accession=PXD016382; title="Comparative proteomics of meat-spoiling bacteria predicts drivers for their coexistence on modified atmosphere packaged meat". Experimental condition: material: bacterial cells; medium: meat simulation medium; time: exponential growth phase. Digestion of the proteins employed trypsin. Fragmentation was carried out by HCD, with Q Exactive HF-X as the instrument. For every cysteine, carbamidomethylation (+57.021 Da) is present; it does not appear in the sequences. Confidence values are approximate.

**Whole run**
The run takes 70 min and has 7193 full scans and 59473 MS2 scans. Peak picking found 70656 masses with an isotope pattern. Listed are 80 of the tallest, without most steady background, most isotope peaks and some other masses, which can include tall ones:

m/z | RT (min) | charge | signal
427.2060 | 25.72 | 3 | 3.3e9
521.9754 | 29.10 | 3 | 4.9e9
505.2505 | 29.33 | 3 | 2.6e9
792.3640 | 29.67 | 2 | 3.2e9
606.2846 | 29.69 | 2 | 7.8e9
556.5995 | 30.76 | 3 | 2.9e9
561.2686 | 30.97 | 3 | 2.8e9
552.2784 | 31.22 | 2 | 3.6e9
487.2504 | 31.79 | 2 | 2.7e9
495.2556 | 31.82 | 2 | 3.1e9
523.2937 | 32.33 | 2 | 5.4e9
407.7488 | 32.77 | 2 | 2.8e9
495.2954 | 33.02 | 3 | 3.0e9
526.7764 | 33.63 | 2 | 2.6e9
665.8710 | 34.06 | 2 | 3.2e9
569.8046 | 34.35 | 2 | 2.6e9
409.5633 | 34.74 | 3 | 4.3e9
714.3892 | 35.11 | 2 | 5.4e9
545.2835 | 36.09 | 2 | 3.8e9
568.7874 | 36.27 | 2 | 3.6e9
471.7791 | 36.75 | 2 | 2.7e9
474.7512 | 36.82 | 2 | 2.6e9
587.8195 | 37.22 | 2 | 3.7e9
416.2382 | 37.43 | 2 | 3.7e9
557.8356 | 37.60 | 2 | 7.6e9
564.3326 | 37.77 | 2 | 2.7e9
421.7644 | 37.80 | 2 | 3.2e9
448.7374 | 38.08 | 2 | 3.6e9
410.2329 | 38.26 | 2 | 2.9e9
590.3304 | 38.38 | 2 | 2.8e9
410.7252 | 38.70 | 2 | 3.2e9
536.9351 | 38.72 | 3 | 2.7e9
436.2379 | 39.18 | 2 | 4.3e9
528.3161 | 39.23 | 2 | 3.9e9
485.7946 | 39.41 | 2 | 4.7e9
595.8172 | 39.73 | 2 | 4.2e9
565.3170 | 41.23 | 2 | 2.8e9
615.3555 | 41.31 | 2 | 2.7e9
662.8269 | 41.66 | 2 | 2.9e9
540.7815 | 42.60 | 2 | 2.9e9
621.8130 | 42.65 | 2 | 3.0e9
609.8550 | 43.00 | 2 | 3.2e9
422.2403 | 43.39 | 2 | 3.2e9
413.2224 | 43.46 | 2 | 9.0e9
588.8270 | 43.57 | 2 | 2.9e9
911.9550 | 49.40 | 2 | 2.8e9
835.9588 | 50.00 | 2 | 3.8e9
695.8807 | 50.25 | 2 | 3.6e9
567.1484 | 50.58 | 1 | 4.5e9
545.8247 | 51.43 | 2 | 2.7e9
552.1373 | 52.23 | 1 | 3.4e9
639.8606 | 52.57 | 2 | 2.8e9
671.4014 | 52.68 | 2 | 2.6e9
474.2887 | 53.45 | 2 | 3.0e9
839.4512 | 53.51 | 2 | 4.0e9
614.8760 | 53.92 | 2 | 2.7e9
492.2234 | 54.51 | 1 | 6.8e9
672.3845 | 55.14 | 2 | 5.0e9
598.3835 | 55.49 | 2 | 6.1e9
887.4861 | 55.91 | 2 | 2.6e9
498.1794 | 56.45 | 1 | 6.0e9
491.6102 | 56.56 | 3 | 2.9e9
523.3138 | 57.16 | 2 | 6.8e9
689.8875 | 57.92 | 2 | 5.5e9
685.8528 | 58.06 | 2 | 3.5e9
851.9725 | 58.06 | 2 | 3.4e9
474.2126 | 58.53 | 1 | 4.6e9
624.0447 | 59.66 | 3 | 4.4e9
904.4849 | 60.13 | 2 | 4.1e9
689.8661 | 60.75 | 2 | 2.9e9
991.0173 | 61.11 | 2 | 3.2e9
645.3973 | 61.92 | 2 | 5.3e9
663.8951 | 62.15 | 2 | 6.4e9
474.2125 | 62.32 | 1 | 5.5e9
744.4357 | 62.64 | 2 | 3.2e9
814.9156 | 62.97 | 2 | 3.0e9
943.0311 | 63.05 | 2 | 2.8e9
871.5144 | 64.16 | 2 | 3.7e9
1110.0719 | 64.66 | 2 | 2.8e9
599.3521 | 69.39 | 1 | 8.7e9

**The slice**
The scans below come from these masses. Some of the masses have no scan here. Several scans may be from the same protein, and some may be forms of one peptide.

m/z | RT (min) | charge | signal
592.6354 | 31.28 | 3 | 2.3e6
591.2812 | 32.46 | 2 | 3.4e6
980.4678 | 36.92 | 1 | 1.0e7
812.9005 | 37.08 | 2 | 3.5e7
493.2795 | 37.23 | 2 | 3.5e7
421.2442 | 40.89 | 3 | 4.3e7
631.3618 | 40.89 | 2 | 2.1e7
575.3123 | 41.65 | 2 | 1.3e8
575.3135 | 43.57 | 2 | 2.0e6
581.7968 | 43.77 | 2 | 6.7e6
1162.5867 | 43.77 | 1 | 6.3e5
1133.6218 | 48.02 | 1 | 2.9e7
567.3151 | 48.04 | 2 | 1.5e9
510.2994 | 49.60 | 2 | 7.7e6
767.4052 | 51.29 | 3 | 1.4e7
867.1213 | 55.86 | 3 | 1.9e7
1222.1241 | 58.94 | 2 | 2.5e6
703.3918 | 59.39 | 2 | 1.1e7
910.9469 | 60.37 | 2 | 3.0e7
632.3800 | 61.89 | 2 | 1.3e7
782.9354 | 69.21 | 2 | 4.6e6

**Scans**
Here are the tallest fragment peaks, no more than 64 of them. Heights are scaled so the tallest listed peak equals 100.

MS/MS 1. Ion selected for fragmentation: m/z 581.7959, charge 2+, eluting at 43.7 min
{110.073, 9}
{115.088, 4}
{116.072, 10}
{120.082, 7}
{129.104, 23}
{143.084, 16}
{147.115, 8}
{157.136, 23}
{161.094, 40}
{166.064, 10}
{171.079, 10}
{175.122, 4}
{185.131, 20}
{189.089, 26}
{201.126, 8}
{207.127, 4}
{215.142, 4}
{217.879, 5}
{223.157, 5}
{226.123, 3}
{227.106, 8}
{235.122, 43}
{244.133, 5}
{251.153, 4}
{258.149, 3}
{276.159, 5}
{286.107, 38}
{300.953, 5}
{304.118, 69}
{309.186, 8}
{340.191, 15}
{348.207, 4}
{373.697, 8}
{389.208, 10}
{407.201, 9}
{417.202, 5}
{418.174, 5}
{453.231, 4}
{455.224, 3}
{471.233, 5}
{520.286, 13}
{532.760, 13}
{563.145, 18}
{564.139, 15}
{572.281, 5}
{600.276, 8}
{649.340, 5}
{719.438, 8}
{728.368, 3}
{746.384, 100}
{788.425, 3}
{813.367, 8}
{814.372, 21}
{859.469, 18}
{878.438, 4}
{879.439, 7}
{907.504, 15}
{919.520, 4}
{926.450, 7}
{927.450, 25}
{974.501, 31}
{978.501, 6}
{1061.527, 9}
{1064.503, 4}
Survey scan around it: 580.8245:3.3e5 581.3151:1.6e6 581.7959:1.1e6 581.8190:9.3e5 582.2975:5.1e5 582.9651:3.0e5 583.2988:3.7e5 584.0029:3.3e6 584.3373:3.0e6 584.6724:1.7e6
Labelled peaks: 129.104 y1-H2O | 147.115 y1 | 161.094 a2 | 171.079 b2-H2O | 189.089 b2 | 227.106 int(PE) | 258.149 y2-H2O | 276.159 y2 | 286.107 b3-H2O | 304.118 b3 | 340.191 int(LPE) | 373.697 y6++ | 389.208 a4 | 407.201 y3 | 417.202 b4 | 471.233 int(PELM) | 520.286 y4 | 600.276 int(PELME) | 728.368 y6-H2O | 746.384 y6 | 859.469 y7 | 974.501 y8 | 1061.527 y9
Interpretation: TSDLPELMEK
How sure: 0.99
Source protein: Antibiotic biosynthesis monooxygenase (MX635_06040, A0AAW8R9D4)

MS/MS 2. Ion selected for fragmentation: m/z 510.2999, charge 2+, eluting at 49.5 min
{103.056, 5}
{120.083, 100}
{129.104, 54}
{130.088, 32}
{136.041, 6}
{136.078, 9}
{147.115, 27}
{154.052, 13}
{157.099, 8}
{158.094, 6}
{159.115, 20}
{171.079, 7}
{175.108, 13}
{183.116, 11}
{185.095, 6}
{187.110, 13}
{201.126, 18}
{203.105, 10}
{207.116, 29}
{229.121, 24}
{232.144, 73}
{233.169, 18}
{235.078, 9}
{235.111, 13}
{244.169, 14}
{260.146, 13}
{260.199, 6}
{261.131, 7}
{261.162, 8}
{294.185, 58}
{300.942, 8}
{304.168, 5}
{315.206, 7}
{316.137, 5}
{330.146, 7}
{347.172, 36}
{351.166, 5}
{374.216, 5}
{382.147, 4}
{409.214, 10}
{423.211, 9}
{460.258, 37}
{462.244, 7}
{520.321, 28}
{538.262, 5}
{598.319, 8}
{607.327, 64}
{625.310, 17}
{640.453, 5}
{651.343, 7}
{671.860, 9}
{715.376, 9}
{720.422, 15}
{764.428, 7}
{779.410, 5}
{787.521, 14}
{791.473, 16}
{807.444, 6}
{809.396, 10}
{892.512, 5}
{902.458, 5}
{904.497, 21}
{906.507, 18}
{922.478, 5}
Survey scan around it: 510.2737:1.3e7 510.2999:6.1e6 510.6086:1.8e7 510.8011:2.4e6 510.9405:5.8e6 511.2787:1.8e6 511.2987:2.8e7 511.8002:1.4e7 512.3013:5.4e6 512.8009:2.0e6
Labelled peaks: 129.104 y1-H2O | 130.088 y1-NH3 | 136.078 immonium Y | 147.115 y1 | 201.126 a2 | 229.121 b2 | 260.199 y2 | 520.321 y4 | 791.473 y7 | 906.507 y8
Interpretation: LDASLPYLK
How sure: 0.99
Source protein: DUF218 domain-containing protein (CKN69_06940, A0A7Z8CYT2)
Looks chimeric with: TTMKYPSIFLDGR, charge 3, m/z 510.27; its peaks: 203.105 b2 | 232.144 y2 | 347.172 y3 | 460.258 y4 | 462.244 b4 | 607.327 y5 | 625.310 b5 | 807.444 y7 | 809.396 b7 | 904.497 y8 | 922.478 b8

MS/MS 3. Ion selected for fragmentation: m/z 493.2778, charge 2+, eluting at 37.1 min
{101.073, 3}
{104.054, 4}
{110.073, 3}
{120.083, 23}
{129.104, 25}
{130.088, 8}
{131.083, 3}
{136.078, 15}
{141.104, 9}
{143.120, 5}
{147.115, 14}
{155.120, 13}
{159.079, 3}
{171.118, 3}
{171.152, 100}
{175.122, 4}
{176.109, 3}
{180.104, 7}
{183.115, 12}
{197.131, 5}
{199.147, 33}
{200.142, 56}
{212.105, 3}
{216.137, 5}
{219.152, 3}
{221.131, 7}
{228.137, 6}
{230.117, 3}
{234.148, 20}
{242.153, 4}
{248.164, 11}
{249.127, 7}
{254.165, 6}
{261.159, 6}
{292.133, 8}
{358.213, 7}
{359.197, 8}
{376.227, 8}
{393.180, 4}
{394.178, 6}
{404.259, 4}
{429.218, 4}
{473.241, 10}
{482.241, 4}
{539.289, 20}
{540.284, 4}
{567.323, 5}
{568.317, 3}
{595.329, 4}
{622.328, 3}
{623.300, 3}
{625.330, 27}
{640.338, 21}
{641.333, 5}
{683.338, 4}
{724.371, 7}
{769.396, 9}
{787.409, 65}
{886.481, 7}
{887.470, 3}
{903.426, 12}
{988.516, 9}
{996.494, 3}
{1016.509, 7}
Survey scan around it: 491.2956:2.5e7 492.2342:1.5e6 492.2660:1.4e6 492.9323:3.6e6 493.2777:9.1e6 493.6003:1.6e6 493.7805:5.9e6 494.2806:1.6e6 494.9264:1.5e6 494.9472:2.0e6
Labelled peaks: 101.073 immonium Q | 120.083 immonium F | 129.104 y1-H2O | 130.088 y1-NH3 | 136.078 immonium Y | 147.115 y1 | 171.152 a2 | 199.147 b2 | 212.105 int(QT-H2O) | 221.131 int(FT-CO) | 230.117 int(QT) | 248.164 y2 | 249.127 int(FT) | 292.133 int(YQ) | 358.213 y3-H2O | 359.197 y3-NH3 | 376.227 y3 | 393.180 int(TYQ) | 539.289 y4 | 622.328 y5-H2O | 640.338 y5 | 769.396 y6-H2O | 787.409 y6 | 886.481 y7
Interpretation: VVFTYQTK
How sure: 0.99
Source protein: Antibiotic biosynthesis monooxygenase (MX635_06040, A0AAW8R9D4)

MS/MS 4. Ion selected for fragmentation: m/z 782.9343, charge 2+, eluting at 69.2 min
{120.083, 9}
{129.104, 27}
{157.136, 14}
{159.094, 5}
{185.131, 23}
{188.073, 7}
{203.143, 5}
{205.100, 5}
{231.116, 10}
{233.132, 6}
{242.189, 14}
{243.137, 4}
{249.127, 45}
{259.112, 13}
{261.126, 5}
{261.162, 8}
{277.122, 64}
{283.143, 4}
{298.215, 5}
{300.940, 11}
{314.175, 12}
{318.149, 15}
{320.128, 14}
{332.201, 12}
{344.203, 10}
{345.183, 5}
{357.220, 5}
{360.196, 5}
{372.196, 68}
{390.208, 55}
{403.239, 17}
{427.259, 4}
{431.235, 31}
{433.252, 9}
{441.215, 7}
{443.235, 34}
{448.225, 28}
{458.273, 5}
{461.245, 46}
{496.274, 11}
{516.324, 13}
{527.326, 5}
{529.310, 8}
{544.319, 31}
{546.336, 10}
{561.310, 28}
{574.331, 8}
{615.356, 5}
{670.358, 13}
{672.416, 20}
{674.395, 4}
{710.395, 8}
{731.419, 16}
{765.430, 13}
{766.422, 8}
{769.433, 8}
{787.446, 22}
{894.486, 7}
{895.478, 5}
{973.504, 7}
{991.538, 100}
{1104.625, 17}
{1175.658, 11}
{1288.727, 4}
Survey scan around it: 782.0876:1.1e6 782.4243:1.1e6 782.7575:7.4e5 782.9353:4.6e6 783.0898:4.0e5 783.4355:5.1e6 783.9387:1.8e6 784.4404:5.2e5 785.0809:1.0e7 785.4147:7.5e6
Labelled peaks: 120.083 immonium F | 157.136 int(LA-CO) | 159.094 immonium W | 185.131 int(LA) | 205.100 y1 | 233.132 int(PY-CO) | 242.189 int(LK) | 249.127 a2 | 259.112 b2-H2O | 261.126 int(PY) | 261.162 int(FL) | 277.122 b2 | 298.215 int(LAL) | 318.149 int(PYG) | 320.128 y2 | 332.201 int(FLA) | 357.220 int(LKD) | 372.196 b3-H2O | 390.208 b3 | 431.235 int(LPYG) | 433.252 a4 | 443.235 b4-H2O | 448.225 y3 | 461.245 b4 | 496.274 y8++ | 544.319 int(PYGIL) | 546.336 a5 | 561.310 y4 | 574.331 b5 | 672.416 int(PYGILK) | 674.395 y5 | 731.419 y6 | 894.486 y7 | 991.538 y8 | 1104.625 y9 | 1175.658 y10
Interpretation: EFLALPYGILKDW
How sure: 0.99
Source protein: DUF218 domain-containing protein (CKN69_06940, A0A7Z8CYT2)

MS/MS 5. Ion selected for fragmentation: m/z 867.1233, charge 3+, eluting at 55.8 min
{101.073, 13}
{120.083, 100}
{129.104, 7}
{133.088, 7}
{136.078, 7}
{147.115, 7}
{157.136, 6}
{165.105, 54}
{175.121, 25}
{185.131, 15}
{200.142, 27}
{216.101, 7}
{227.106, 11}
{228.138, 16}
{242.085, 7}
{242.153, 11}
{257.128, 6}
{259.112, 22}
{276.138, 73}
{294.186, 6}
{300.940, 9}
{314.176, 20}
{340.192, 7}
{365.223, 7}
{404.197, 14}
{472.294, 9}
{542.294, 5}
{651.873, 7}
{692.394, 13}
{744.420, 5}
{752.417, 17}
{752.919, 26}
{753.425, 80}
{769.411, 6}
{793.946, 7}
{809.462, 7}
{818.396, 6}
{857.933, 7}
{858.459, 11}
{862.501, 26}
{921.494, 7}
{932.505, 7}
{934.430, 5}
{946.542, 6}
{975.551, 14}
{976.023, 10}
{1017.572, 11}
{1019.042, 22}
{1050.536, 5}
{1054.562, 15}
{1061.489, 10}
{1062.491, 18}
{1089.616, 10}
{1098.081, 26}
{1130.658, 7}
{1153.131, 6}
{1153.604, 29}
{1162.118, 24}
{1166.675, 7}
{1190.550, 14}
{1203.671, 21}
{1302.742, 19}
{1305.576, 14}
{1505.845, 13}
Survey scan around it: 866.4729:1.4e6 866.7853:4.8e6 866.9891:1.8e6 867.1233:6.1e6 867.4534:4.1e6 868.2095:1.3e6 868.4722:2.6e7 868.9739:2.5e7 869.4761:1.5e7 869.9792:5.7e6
Labelled peaks: 101.073 immonium Q | 120.083 immonium F | 175.121 y1 | 259.112 b2-NH3 | 276.138 b2 | 404.197 b3 | 651.873 y11++ | 692.394 y5 | 793.946 y14++ | 862.501 y7 | 1019.042 y18++ | 1054.562 y19++ | 1098.081 y20++ | 1153.604 y21-NH3++ | 1162.118 y21++ | 1203.671 y10 | 1302.742 y11
Interpretation: FQQSASSEFNGIVNNLGINQFKR at M+1
How sure: 0.99
Source protein: Antibiotic biosynthesis monooxygenase (MX635_06040, A0AAW8R9D4)

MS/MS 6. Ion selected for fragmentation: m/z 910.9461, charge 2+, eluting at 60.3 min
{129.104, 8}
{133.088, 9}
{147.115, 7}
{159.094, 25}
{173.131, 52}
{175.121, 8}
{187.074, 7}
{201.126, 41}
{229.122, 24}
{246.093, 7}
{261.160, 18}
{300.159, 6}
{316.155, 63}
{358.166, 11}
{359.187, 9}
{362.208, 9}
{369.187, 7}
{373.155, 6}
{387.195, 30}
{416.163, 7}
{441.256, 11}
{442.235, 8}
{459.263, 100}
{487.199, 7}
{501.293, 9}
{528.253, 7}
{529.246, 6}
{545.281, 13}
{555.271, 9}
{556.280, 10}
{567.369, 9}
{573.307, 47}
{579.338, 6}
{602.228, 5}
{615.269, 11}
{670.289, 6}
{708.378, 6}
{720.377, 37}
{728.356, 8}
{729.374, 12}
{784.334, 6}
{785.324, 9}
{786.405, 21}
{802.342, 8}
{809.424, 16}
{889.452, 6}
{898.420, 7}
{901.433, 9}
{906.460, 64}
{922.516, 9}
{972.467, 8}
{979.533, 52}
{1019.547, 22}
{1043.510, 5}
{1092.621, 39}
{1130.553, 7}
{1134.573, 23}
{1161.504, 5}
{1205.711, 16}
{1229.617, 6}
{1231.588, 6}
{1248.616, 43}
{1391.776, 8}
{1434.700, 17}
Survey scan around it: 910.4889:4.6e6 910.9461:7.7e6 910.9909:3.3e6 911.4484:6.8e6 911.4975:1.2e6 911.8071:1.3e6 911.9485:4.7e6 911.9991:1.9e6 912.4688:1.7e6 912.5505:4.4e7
Labelled peaks: 129.104 y1-H2O | 147.115 y1 | 159.094 immonium W | 173.131 a2 | 187.074 int(DA) | 201.126 b2 | 229.122 int(LD) | 261.160 y2 | 300.159 int(LDA) | 316.155 b3 | 362.208 y3 | 373.155 int(DAW) | 387.195 b4 | 416.163 int(WND) | 441.256 y4-H2O | 442.235 y4-NH3 | 459.263 y4 | 487.199 int(DAWN) | 529.246 int(WNDI) | 556.280 y5-NH3 | 573.307 y5 | 670.289 b6-NH3 | 720.377 y6 | 784.334 b7-H2O | 785.324 b7-NH3 | 802.342 b7 | 906.460 y7 | 1019.547 y8 | 1134.573 y9 | 1231.588 y10-NH3 | 1248.616 y10 | 1434.700 y11
Interpretation: SLDAWNDIWFNPTNK
How sure: 0.99
Source protein: Antibiotic biosynthesis monooxygenase (MX635_06040, A0AAW8R9D4)

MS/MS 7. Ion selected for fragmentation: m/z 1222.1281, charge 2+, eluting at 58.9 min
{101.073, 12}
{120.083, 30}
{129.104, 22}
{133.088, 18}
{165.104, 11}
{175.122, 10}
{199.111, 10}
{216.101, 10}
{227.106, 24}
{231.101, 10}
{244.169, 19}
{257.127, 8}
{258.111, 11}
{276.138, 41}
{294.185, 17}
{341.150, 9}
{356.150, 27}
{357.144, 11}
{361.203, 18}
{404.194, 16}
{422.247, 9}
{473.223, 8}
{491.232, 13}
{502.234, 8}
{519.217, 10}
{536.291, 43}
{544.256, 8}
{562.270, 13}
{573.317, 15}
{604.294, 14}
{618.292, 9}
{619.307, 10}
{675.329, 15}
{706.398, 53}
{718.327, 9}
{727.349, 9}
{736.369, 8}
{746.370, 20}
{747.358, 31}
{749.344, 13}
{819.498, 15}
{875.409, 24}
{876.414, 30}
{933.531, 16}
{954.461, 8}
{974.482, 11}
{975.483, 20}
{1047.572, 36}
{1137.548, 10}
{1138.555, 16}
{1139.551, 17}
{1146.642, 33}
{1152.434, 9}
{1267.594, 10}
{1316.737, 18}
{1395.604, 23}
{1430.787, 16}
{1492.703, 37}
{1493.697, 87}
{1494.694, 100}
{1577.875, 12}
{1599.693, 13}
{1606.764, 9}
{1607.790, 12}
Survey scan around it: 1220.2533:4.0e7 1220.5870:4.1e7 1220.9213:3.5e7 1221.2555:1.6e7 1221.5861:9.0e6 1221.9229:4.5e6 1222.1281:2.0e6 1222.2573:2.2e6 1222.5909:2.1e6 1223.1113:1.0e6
Labelled peaks: 101.073 immonium Q | 120.083 immonium F | 129.104 y1-H2O | 276.138 b2 | 294.185 y2 | 404.194 b3 | 422.247 y3 | 473.223 b4-H2O | 491.232 b4 | 536.291 y4 | 544.256 b5-H2O | 562.270 b5 | 706.398 y6 | 718.327 b7-H2O | 933.531 y8 | 1047.572 y9 | 1146.642 y10 | 1430.787 y13 | 1492.703 b14-NH3 | 1493.697 b14-NH3 M+1 | 1494.694 b14-NH3 M+2 | 1577.875 y14
Interpretation: FQQSASSEFNGIVNNLGINQFK at M+1
How sure: 0.99
Source protein: Antibiotic biosynthesis monooxygenase (MX635_06040, A0AAW8R9D4)

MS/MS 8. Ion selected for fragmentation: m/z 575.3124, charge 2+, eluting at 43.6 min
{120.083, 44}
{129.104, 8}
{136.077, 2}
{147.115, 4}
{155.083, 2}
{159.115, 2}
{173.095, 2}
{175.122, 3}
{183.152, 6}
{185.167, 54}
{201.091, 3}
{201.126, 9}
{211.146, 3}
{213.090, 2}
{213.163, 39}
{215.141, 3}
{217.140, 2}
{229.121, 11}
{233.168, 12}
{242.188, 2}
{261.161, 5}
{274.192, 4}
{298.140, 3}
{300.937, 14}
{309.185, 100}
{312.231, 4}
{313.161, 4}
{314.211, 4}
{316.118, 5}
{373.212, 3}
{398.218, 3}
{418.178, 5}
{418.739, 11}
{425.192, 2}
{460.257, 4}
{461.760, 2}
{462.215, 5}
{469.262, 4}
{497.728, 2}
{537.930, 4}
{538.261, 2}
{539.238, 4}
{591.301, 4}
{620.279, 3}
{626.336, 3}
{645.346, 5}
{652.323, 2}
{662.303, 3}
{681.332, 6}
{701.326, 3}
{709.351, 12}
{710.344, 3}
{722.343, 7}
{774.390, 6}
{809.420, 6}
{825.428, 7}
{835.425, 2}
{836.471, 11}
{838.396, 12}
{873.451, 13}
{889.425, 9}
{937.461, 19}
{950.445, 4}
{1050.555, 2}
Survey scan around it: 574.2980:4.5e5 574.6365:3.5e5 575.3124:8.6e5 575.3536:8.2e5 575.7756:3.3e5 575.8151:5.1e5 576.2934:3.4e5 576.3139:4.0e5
Labelled peaks: 129.104 y1-H2O | 147.115 y1 | 185.167 a2 | 213.163 b2 | 312.231 b3 | 425.192 y3 | 539.238 y4 | 645.346 y6-CH4SO | 652.323 y5 | 709.351 y6 | 774.390 y7-CH4SO | 838.396 y7 | 937.461 y8 | 1050.555 y9
Interpretation: VIVEGINM(ox)MK
How sure: 0.55
Other possibilities: VIVEGINMM(ox)K, probability 0.45
Too few site-determining ions to place the modification firmly.
Source protein: Large ribosomal subunit protein uL24 (rplX, A0A2R7ZTV3)
Looks chimeric with: AEDIMAMDVR, charge 2, m/z 575.77; its peaks: 175.122 y1 | 201.091 b2 | 274.192 y2 | 316.118 b3 | 591.301 y5 | 722.343 y6 | 835.425 y7

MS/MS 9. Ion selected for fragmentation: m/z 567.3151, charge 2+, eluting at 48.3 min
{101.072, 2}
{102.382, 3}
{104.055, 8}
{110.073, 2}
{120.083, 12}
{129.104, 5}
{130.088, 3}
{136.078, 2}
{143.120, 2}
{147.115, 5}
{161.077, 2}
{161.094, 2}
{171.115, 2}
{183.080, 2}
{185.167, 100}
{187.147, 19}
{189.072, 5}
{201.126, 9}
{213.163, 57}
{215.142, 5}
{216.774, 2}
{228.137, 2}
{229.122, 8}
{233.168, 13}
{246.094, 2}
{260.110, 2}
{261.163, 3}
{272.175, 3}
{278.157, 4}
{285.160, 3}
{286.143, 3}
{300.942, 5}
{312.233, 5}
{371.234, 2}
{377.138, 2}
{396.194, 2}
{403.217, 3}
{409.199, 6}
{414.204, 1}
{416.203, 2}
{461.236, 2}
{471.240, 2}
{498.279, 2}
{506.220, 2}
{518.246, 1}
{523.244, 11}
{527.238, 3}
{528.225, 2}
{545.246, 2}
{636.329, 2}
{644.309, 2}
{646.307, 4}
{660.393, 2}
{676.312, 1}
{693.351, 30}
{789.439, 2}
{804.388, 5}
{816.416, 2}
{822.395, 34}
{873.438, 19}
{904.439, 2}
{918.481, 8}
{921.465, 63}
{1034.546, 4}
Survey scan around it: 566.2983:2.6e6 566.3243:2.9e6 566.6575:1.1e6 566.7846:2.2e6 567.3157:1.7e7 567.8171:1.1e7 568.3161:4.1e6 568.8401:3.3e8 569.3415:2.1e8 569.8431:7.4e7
Labelled peaks: 104.055 immonium M | 129.104 y1-H2O | 130.088 y1-NH3 | 143.120 int(GI-CO) | 147.115 y1 | 171.115 int(GI) | 185.167 a2 | 201.126 int(VE-CO) | 213.163 b2 | 228.137 int(IN) | 229.122 int(VE) | 246.094 int(NM) | 278.157 y2 | 285.160 int(GIN) | 286.143 int(VEG) | 312.233 b3 | 377.138 int(NMM) | 409.199 y3 | 414.204 int(EGIN) | 416.203 int(GINM) | 461.236 y8++ | 506.220 y4-NH3 | 523.244 y4 | 636.329 y5 | 693.351 y6 | 804.388 y7-H2O | 822.395 y7 | 904.439 y8-NH3 | 921.465 y8 | 1034.546 y9
Interpretation: VIVEGINMMK
How sure: 0.99
Source protein: Large ribosomal subunit protein uL24 (rplX, A0A2R7ZTV3)
Looks chimeric with: FLGGIQDMPR, charge 2, m/z 567.30; its peaks: 261.163 b2 | 272.175 y2 | 403.217 y3 | 518.246 y4 | 646.307 y5 | 816.416 y7 | 873.438 y8

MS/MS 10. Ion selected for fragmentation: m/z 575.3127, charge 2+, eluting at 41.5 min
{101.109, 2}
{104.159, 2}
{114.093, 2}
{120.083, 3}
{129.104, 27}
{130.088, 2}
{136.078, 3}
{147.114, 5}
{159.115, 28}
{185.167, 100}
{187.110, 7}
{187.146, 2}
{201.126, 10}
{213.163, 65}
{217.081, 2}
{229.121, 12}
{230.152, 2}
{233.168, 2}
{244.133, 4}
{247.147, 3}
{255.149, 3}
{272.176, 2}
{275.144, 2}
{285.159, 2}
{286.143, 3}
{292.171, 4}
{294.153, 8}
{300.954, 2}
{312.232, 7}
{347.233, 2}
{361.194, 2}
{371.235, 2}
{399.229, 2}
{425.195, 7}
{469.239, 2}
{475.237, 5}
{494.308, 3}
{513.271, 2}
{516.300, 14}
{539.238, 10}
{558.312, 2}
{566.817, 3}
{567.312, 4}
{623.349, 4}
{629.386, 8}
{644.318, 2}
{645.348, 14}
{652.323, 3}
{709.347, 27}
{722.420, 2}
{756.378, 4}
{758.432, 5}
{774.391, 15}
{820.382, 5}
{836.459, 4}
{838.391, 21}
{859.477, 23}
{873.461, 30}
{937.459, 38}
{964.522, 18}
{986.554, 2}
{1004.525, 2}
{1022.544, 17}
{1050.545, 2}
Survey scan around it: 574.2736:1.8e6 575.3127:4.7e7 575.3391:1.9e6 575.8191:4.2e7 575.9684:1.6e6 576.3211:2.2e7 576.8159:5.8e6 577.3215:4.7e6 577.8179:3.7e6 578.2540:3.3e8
Relative to scan 9, the neutral mass is about 16.00 Da heavier. Shared peaks include that scan's b2, b3 and y1. Moved by the same mass: scan 9's y2 to 294.153, y3 to 425.195, y4 to 539.238, y5 to 652.323, y6 to 709.347.
Labelled peaks: 101.109 immonium K | 129.104 y1-H2O | 130.088 y1-NH3 | 147.114 y1 | 185.167 a2 | 201.126 int(VE-CO) | 213.163 b2 | 229.121 int(VE) | 230.152 y2-CH4SO | 285.159 int(GIN) | 286.143 int(VEG) | 294.153 y2 | 312.232 b3 | 361.194 y3-CH4SO | 399.229 int(IVEG) | 425.195 y3 | 475.237 y4-CH4SO | 539.238 y4 | 645.348 y6-CH4SO | 652.323 y5 | 709.347 y6 | 774.391 y7-CH4SO | 820.382 y7-H2O | 838.391 y7 | 873.461 y8-CH4SO | 937.459 y8 | 1050.545 y9
Interpretation: VIVEGINMM(ox)K
How sure: 0.95
Source protein: Large ribosomal subunit protein uL24 (rplX, A0A2R7ZTV3)
Looks chimeric with: SVGANVEFTVK, charge 2, m/z 575.82; its peaks: 187.110 b2 | 244.133 b3 | 347.233 y3 | 623.349 y5 | 722.420 y6 | 836.459 y7 | 964.522 y9

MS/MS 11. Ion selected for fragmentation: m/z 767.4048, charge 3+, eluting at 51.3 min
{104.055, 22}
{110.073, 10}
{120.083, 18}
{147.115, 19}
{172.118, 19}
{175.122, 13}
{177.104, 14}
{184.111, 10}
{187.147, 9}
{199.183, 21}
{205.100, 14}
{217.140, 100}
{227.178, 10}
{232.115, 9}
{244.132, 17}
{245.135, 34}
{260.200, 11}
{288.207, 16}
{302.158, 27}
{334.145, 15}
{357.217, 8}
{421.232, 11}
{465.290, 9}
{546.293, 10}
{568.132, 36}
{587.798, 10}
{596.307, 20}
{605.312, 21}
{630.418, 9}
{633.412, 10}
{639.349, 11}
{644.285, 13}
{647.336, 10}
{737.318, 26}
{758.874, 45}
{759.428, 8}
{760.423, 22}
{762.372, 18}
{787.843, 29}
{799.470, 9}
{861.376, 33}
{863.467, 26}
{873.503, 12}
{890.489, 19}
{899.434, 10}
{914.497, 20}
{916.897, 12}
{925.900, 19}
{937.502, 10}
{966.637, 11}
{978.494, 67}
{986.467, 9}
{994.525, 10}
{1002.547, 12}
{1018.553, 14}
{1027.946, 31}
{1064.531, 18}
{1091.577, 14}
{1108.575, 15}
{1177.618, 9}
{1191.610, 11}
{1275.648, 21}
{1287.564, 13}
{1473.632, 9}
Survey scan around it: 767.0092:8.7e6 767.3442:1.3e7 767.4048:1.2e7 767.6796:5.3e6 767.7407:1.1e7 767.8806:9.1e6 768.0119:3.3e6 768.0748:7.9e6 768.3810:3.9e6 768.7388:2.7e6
Labelled peaks: nothing assigned
Interpretation: no peptide assigned

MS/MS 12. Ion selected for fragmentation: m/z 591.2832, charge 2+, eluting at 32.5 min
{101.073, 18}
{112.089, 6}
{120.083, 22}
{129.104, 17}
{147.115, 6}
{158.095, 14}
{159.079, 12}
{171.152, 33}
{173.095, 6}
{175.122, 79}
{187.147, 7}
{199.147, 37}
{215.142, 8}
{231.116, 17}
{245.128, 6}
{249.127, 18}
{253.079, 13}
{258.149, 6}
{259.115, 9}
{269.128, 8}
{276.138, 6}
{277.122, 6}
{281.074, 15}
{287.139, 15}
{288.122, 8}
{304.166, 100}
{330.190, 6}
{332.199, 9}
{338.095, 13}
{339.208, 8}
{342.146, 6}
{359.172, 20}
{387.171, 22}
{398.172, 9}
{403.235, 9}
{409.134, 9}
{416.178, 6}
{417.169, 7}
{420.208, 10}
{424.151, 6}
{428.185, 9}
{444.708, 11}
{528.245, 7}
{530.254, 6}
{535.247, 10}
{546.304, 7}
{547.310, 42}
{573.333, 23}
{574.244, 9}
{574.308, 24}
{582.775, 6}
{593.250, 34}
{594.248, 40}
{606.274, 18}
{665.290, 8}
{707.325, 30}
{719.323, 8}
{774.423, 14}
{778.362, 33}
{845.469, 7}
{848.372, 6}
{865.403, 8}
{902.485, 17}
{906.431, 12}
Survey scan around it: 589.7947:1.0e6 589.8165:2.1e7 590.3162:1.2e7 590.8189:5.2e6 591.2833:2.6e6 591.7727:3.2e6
Labelled peaks: 112.089 immonium R-NH3 | 158.095 y1-NH3 | 173.095 b2 | 175.122 y1 | 245.128 y2-NH3 | 339.208 b4-H2O
Interpretation: TALACSVCGSR
How sure: 0.60
Other possibilities: anything else, probability 0.40
Source protein: Large ribosomal subunit protein bL33 (rpmG, A0A4R9CKV3), if the peptide is right

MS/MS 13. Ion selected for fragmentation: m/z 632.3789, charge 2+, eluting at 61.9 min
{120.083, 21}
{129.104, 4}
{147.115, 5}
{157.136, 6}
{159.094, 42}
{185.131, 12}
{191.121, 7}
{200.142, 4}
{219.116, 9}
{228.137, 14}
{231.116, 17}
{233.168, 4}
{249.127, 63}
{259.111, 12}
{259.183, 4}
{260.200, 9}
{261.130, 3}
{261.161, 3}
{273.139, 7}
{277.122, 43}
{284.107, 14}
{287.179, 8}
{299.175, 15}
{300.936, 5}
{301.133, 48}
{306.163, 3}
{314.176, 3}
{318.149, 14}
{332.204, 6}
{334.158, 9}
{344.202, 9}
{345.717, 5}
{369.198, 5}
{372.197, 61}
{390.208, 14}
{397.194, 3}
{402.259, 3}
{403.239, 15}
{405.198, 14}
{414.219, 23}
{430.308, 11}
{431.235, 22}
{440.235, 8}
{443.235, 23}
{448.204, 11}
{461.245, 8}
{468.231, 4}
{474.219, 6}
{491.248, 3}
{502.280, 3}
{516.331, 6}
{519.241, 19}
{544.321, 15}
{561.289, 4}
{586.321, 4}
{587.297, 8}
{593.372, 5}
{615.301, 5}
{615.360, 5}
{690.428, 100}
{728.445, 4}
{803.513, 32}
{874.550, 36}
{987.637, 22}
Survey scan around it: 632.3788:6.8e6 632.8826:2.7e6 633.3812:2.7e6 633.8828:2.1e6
Compared with scan 4, this peptide measures about 301.11 Da lighter. Recurring here: scan 4's b2, b3 and b4. Moved by the same mass: scan 4's y3 to 147.115 (y1 here), y4 to 260.200 (y2 here), y6 to 430.308 (y4 here), y7 to 593.372 (y5 here), y8 to 690.428 (y6 here).
Labelled peaks: 120.083 immonium F | 129.104 y1-H2O | 147.115 y1 | 157.136 int(LA-CO) | 185.131 int(LA) | 233.168 int(FL-CO) | 249.127 a2 | 259.111 b2-H2O | 260.200 y2 | 261.161 int(FL) | 277.122 b2 | 318.149 int(PYG) | 332.204 int(FLA) | 345.717 y6++ | 372.197 b3-H2O | 390.208 b3 | 402.259 y7++ | 430.308 y4 | 431.235 int(LPYG) | 443.235 b4-H2O | 461.245 b4 | 544.321 int(PYGIL) | 593.372 y5 | 690.428 y6 | 803.513 y7 | 874.550 y8 | 987.637 y9
Interpretation: EFLALPYGILK
How sure: 0.99
Source protein: DUF218 domain-containing protein (CKN69_06940, A0A7Z8CYT2)

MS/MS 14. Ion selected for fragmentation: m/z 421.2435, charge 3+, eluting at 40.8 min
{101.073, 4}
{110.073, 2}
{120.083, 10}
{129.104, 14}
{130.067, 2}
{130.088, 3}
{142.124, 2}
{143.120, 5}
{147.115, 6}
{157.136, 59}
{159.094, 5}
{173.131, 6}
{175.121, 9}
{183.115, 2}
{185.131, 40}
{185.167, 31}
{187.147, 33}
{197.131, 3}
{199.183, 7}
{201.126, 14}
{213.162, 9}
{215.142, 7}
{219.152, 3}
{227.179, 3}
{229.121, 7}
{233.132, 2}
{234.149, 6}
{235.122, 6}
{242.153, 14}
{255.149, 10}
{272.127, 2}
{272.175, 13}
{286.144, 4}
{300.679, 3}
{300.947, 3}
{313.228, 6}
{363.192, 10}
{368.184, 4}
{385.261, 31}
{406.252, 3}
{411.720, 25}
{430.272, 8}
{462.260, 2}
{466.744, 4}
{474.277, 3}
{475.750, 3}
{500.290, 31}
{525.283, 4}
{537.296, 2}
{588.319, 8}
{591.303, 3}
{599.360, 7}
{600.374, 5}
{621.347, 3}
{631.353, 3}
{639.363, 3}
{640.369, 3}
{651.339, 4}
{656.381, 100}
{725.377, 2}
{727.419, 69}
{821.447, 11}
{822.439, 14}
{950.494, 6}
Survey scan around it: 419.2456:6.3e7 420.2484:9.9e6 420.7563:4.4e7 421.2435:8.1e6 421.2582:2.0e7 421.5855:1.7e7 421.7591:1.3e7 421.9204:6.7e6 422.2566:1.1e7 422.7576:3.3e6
Compared with scan 9, this peptide measures about 128.09 Da heavier. Recurring here: that scan's b2 and y1. Shifted by that mass: scan 9's y2 to 406.252 (y3 here), y3 to 537.296 (y4 here), y4 to 651.339 (y5 here), y6 to 821.447 (y7 here), y7 to 950.494 (y8 here).
Labelled peaks: 129.104 y1-H2O | 130.088 y1-NH3 | 147.115 y1 | 185.167 a2 | 213.162 b2 | 406.252 y3 | 466.744 y8-H2O++ | 475.750 y8++ | 525.283 y9++ | 537.296 y4 | 651.339 y5 | 821.447 y7 | 950.494 y8
Interpretation: VIVEGINMMKK
How sure: 0.90
Source protein: Large ribosomal subunit protein uL24 (rplX, A0A2R7ZTV3)
Looks chimeric with: IAGVDIPR, charge 2, m/z 420.76; its peaks: 175.121 y1 | 185.131 b2 | 242.153 b3 | 272.175 y2 | 385.261 y3 | 500.290 y4 | 599.360 y5 | 656.381 y6 | 727.419 y7

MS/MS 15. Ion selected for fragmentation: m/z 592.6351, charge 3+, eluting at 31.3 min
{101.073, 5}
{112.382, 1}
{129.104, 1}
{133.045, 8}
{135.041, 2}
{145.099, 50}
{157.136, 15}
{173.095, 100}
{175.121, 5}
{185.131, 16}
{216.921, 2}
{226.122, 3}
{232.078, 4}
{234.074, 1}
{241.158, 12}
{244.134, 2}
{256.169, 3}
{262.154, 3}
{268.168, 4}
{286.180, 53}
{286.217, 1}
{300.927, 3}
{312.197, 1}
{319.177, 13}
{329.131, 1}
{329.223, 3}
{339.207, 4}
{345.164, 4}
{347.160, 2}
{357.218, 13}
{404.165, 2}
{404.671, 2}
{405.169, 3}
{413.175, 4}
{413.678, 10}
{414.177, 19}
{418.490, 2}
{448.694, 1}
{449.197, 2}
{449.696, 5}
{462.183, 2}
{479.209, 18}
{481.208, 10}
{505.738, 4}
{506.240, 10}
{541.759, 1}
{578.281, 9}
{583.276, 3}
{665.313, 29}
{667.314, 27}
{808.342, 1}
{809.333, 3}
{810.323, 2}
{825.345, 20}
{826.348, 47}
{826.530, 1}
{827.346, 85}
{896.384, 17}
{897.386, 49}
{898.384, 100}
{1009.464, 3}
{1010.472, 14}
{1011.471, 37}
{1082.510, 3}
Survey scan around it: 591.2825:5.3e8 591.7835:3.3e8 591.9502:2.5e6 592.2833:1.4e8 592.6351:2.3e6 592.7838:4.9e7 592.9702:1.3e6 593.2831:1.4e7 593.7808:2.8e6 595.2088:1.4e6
Labelled peaks: 133.045 immonium C(cam) | 175.121 y1 | 262.154 y2 | 319.177 y3 | 404.165 y7-H2O++ | 404.671 y7-H2O++ M+1 | 405.169 y7-H2O++ M+2 | 413.175 y7++ | 413.678 y7++ M+1 | 414.177 y7++ M+2 | 448.694 y8++ | 449.197 y8++ M+1 | 449.696 y8++ M+2 | 462.183 y4-NH3 | 479.209 y4 | 578.281 y5 | 665.313 y6 | 825.345 y7 | 826.348 y7 M+1 | 827.346 y7 M+2 | 896.384 y8 | 897.386 y8 M+1 | 898.384 y8 M+2 | 1009.464 y9 | 1010.472 y9 M+1 | 1011.471 y9 M+2
Interpretation: M(ox)TSKKTALACSVCGSR at M+3
How sure: 0.90
Source protein: Large ribosomal subunit protein bL33 (rpmG, A0A4R9CKV3)

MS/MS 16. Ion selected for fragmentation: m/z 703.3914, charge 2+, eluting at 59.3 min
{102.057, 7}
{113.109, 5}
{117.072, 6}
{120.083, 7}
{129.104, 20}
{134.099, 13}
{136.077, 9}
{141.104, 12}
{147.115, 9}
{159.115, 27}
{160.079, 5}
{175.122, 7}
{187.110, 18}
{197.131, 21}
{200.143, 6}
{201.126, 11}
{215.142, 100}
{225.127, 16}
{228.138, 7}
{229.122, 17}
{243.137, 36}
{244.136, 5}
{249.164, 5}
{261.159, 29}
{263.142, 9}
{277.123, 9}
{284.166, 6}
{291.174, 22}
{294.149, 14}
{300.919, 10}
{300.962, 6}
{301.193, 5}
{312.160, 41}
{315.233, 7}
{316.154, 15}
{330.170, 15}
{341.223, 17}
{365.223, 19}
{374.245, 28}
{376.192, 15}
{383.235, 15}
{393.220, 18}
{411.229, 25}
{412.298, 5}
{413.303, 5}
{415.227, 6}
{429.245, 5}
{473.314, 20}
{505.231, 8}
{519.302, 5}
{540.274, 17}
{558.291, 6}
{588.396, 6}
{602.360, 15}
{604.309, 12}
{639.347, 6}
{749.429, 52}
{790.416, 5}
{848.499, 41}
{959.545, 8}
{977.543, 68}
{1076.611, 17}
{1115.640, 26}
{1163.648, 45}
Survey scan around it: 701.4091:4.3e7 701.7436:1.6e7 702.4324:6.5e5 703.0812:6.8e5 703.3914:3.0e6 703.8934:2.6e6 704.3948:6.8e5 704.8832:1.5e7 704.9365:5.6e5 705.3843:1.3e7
Labelled peaks: 102.057 a1 | 120.083 immonium F | 129.104 y1-H2O | 147.115 y1 | 159.115 int(SV-CO) | 187.110 int(SV) | 200.143 int(LN-CO) | 201.126 int(LS) | 215.142 a2 | 225.127 b2-H2O | 228.138 int(LN) | 229.122 int(VE) | 243.137 b2 | 261.159 y2 | 277.123 int(FE) | 312.160 b3-H2O | 316.154 int(SVE) | 330.170 b3 | 374.245 y3 | 376.192 int(EVF) | 411.229 b4-H2O | 415.227 int(SVEV) | 429.245 b4 | 473.314 y4 | 540.274 b5-H2O | 602.360 y5 | 639.347 b6-H2O | 749.429 y6 | 848.499 y7 | 977.543 y8 | 1076.611 y9 | 1163.648 y10
Interpretation: ELSVEVFEVLNK
How sure: 0.99
Source protein: Antibiotic biosynthesis monooxygenase (MX635_06040, A0AAW8R9D4)

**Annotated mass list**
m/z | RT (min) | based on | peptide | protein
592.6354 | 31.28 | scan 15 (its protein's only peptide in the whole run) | M(ox)TSKKTALACSVCGSR at M+3 | rpmG (rests on one peptide)
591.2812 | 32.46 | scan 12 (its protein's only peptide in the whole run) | TALACSVCGSR (uncertain) | rpmG, if the peptide is right (rests on one peptide)
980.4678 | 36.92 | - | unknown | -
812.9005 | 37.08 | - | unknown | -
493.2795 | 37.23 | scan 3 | VVFTYQTK | Antibiotic biosynthesis monooxygenase (A0AAW8R9D4)
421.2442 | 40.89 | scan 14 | VIVEGINMMKK | rplX
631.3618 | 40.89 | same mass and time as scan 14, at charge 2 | VIVEGINMMKK | rplX
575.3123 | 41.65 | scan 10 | VIVEGINMM(ox)K | rplX
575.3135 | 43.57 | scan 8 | VIVEGINM(ox)MK (site uncertain) | rplX
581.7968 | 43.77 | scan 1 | TSDLPELMEK | Antibiotic biosynthesis monooxygenase (A0AAW8R9D4)
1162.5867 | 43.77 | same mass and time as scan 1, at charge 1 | TSDLPELMEK | Antibiotic biosynthesis monooxygenase (A0AAW8R9D4)
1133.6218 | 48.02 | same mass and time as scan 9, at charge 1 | VIVEGINMMK | rplX
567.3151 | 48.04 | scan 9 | VIVEGINMMK | rplX
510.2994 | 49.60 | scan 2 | LDASLPYLK | DUF218 domain-containing protein (A0A7Z8CYT2)
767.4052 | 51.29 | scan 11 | unknown | -
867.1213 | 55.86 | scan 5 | FQQSASSEFNGIVNNLGINQFKR at M+1 | Antibiotic biosynthesis monooxygenase (A0AAW8R9D4)
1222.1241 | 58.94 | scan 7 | FQQSASSEFNGIVNNLGINQFK at M+1 | Antibiotic biosynthesis monooxygenase (A0AAW8R9D4)
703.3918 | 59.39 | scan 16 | ELSVEVFEVLNK | Antibiotic biosynthesis monooxygenase (A0AAW8R9D4)
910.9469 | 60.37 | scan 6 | SLDAWNDIWFNPTNK | Antibiotic biosynthesis monooxygenase (A0AAW8R9D4)
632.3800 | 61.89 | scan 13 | EFLALPYGILK | DUF218 domain-containing protein (A0A7Z8CYT2)
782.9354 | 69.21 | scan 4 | EFLALPYGILKDW | DUF218 domain-containing protein (A0A7Z8CYT2)

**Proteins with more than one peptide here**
- Scans 1, 3, 5, 6, 7 and 16: 6 peptides of Antibiotic biosynthesis monooxygenase (MX635_06040, A0AAW8R9D4). These scans cover residues 4-44, 73-87 and 90-101 of its 103 residues.
- Scans 2, 4 and 13: 3 peptides of DUF218 domain-containing protein (CKN69_06940, A0A7Z8CYT2). These scans cover residues 63-71 and 177-189 of its 189 residues.
- Scans 8, 9, 10 and 14: 2 peptides of Large ribosomal subunit protein uL24 (rplX, A0A2R7ZTV3). These scans cover residues 33-43 of its 103 residues.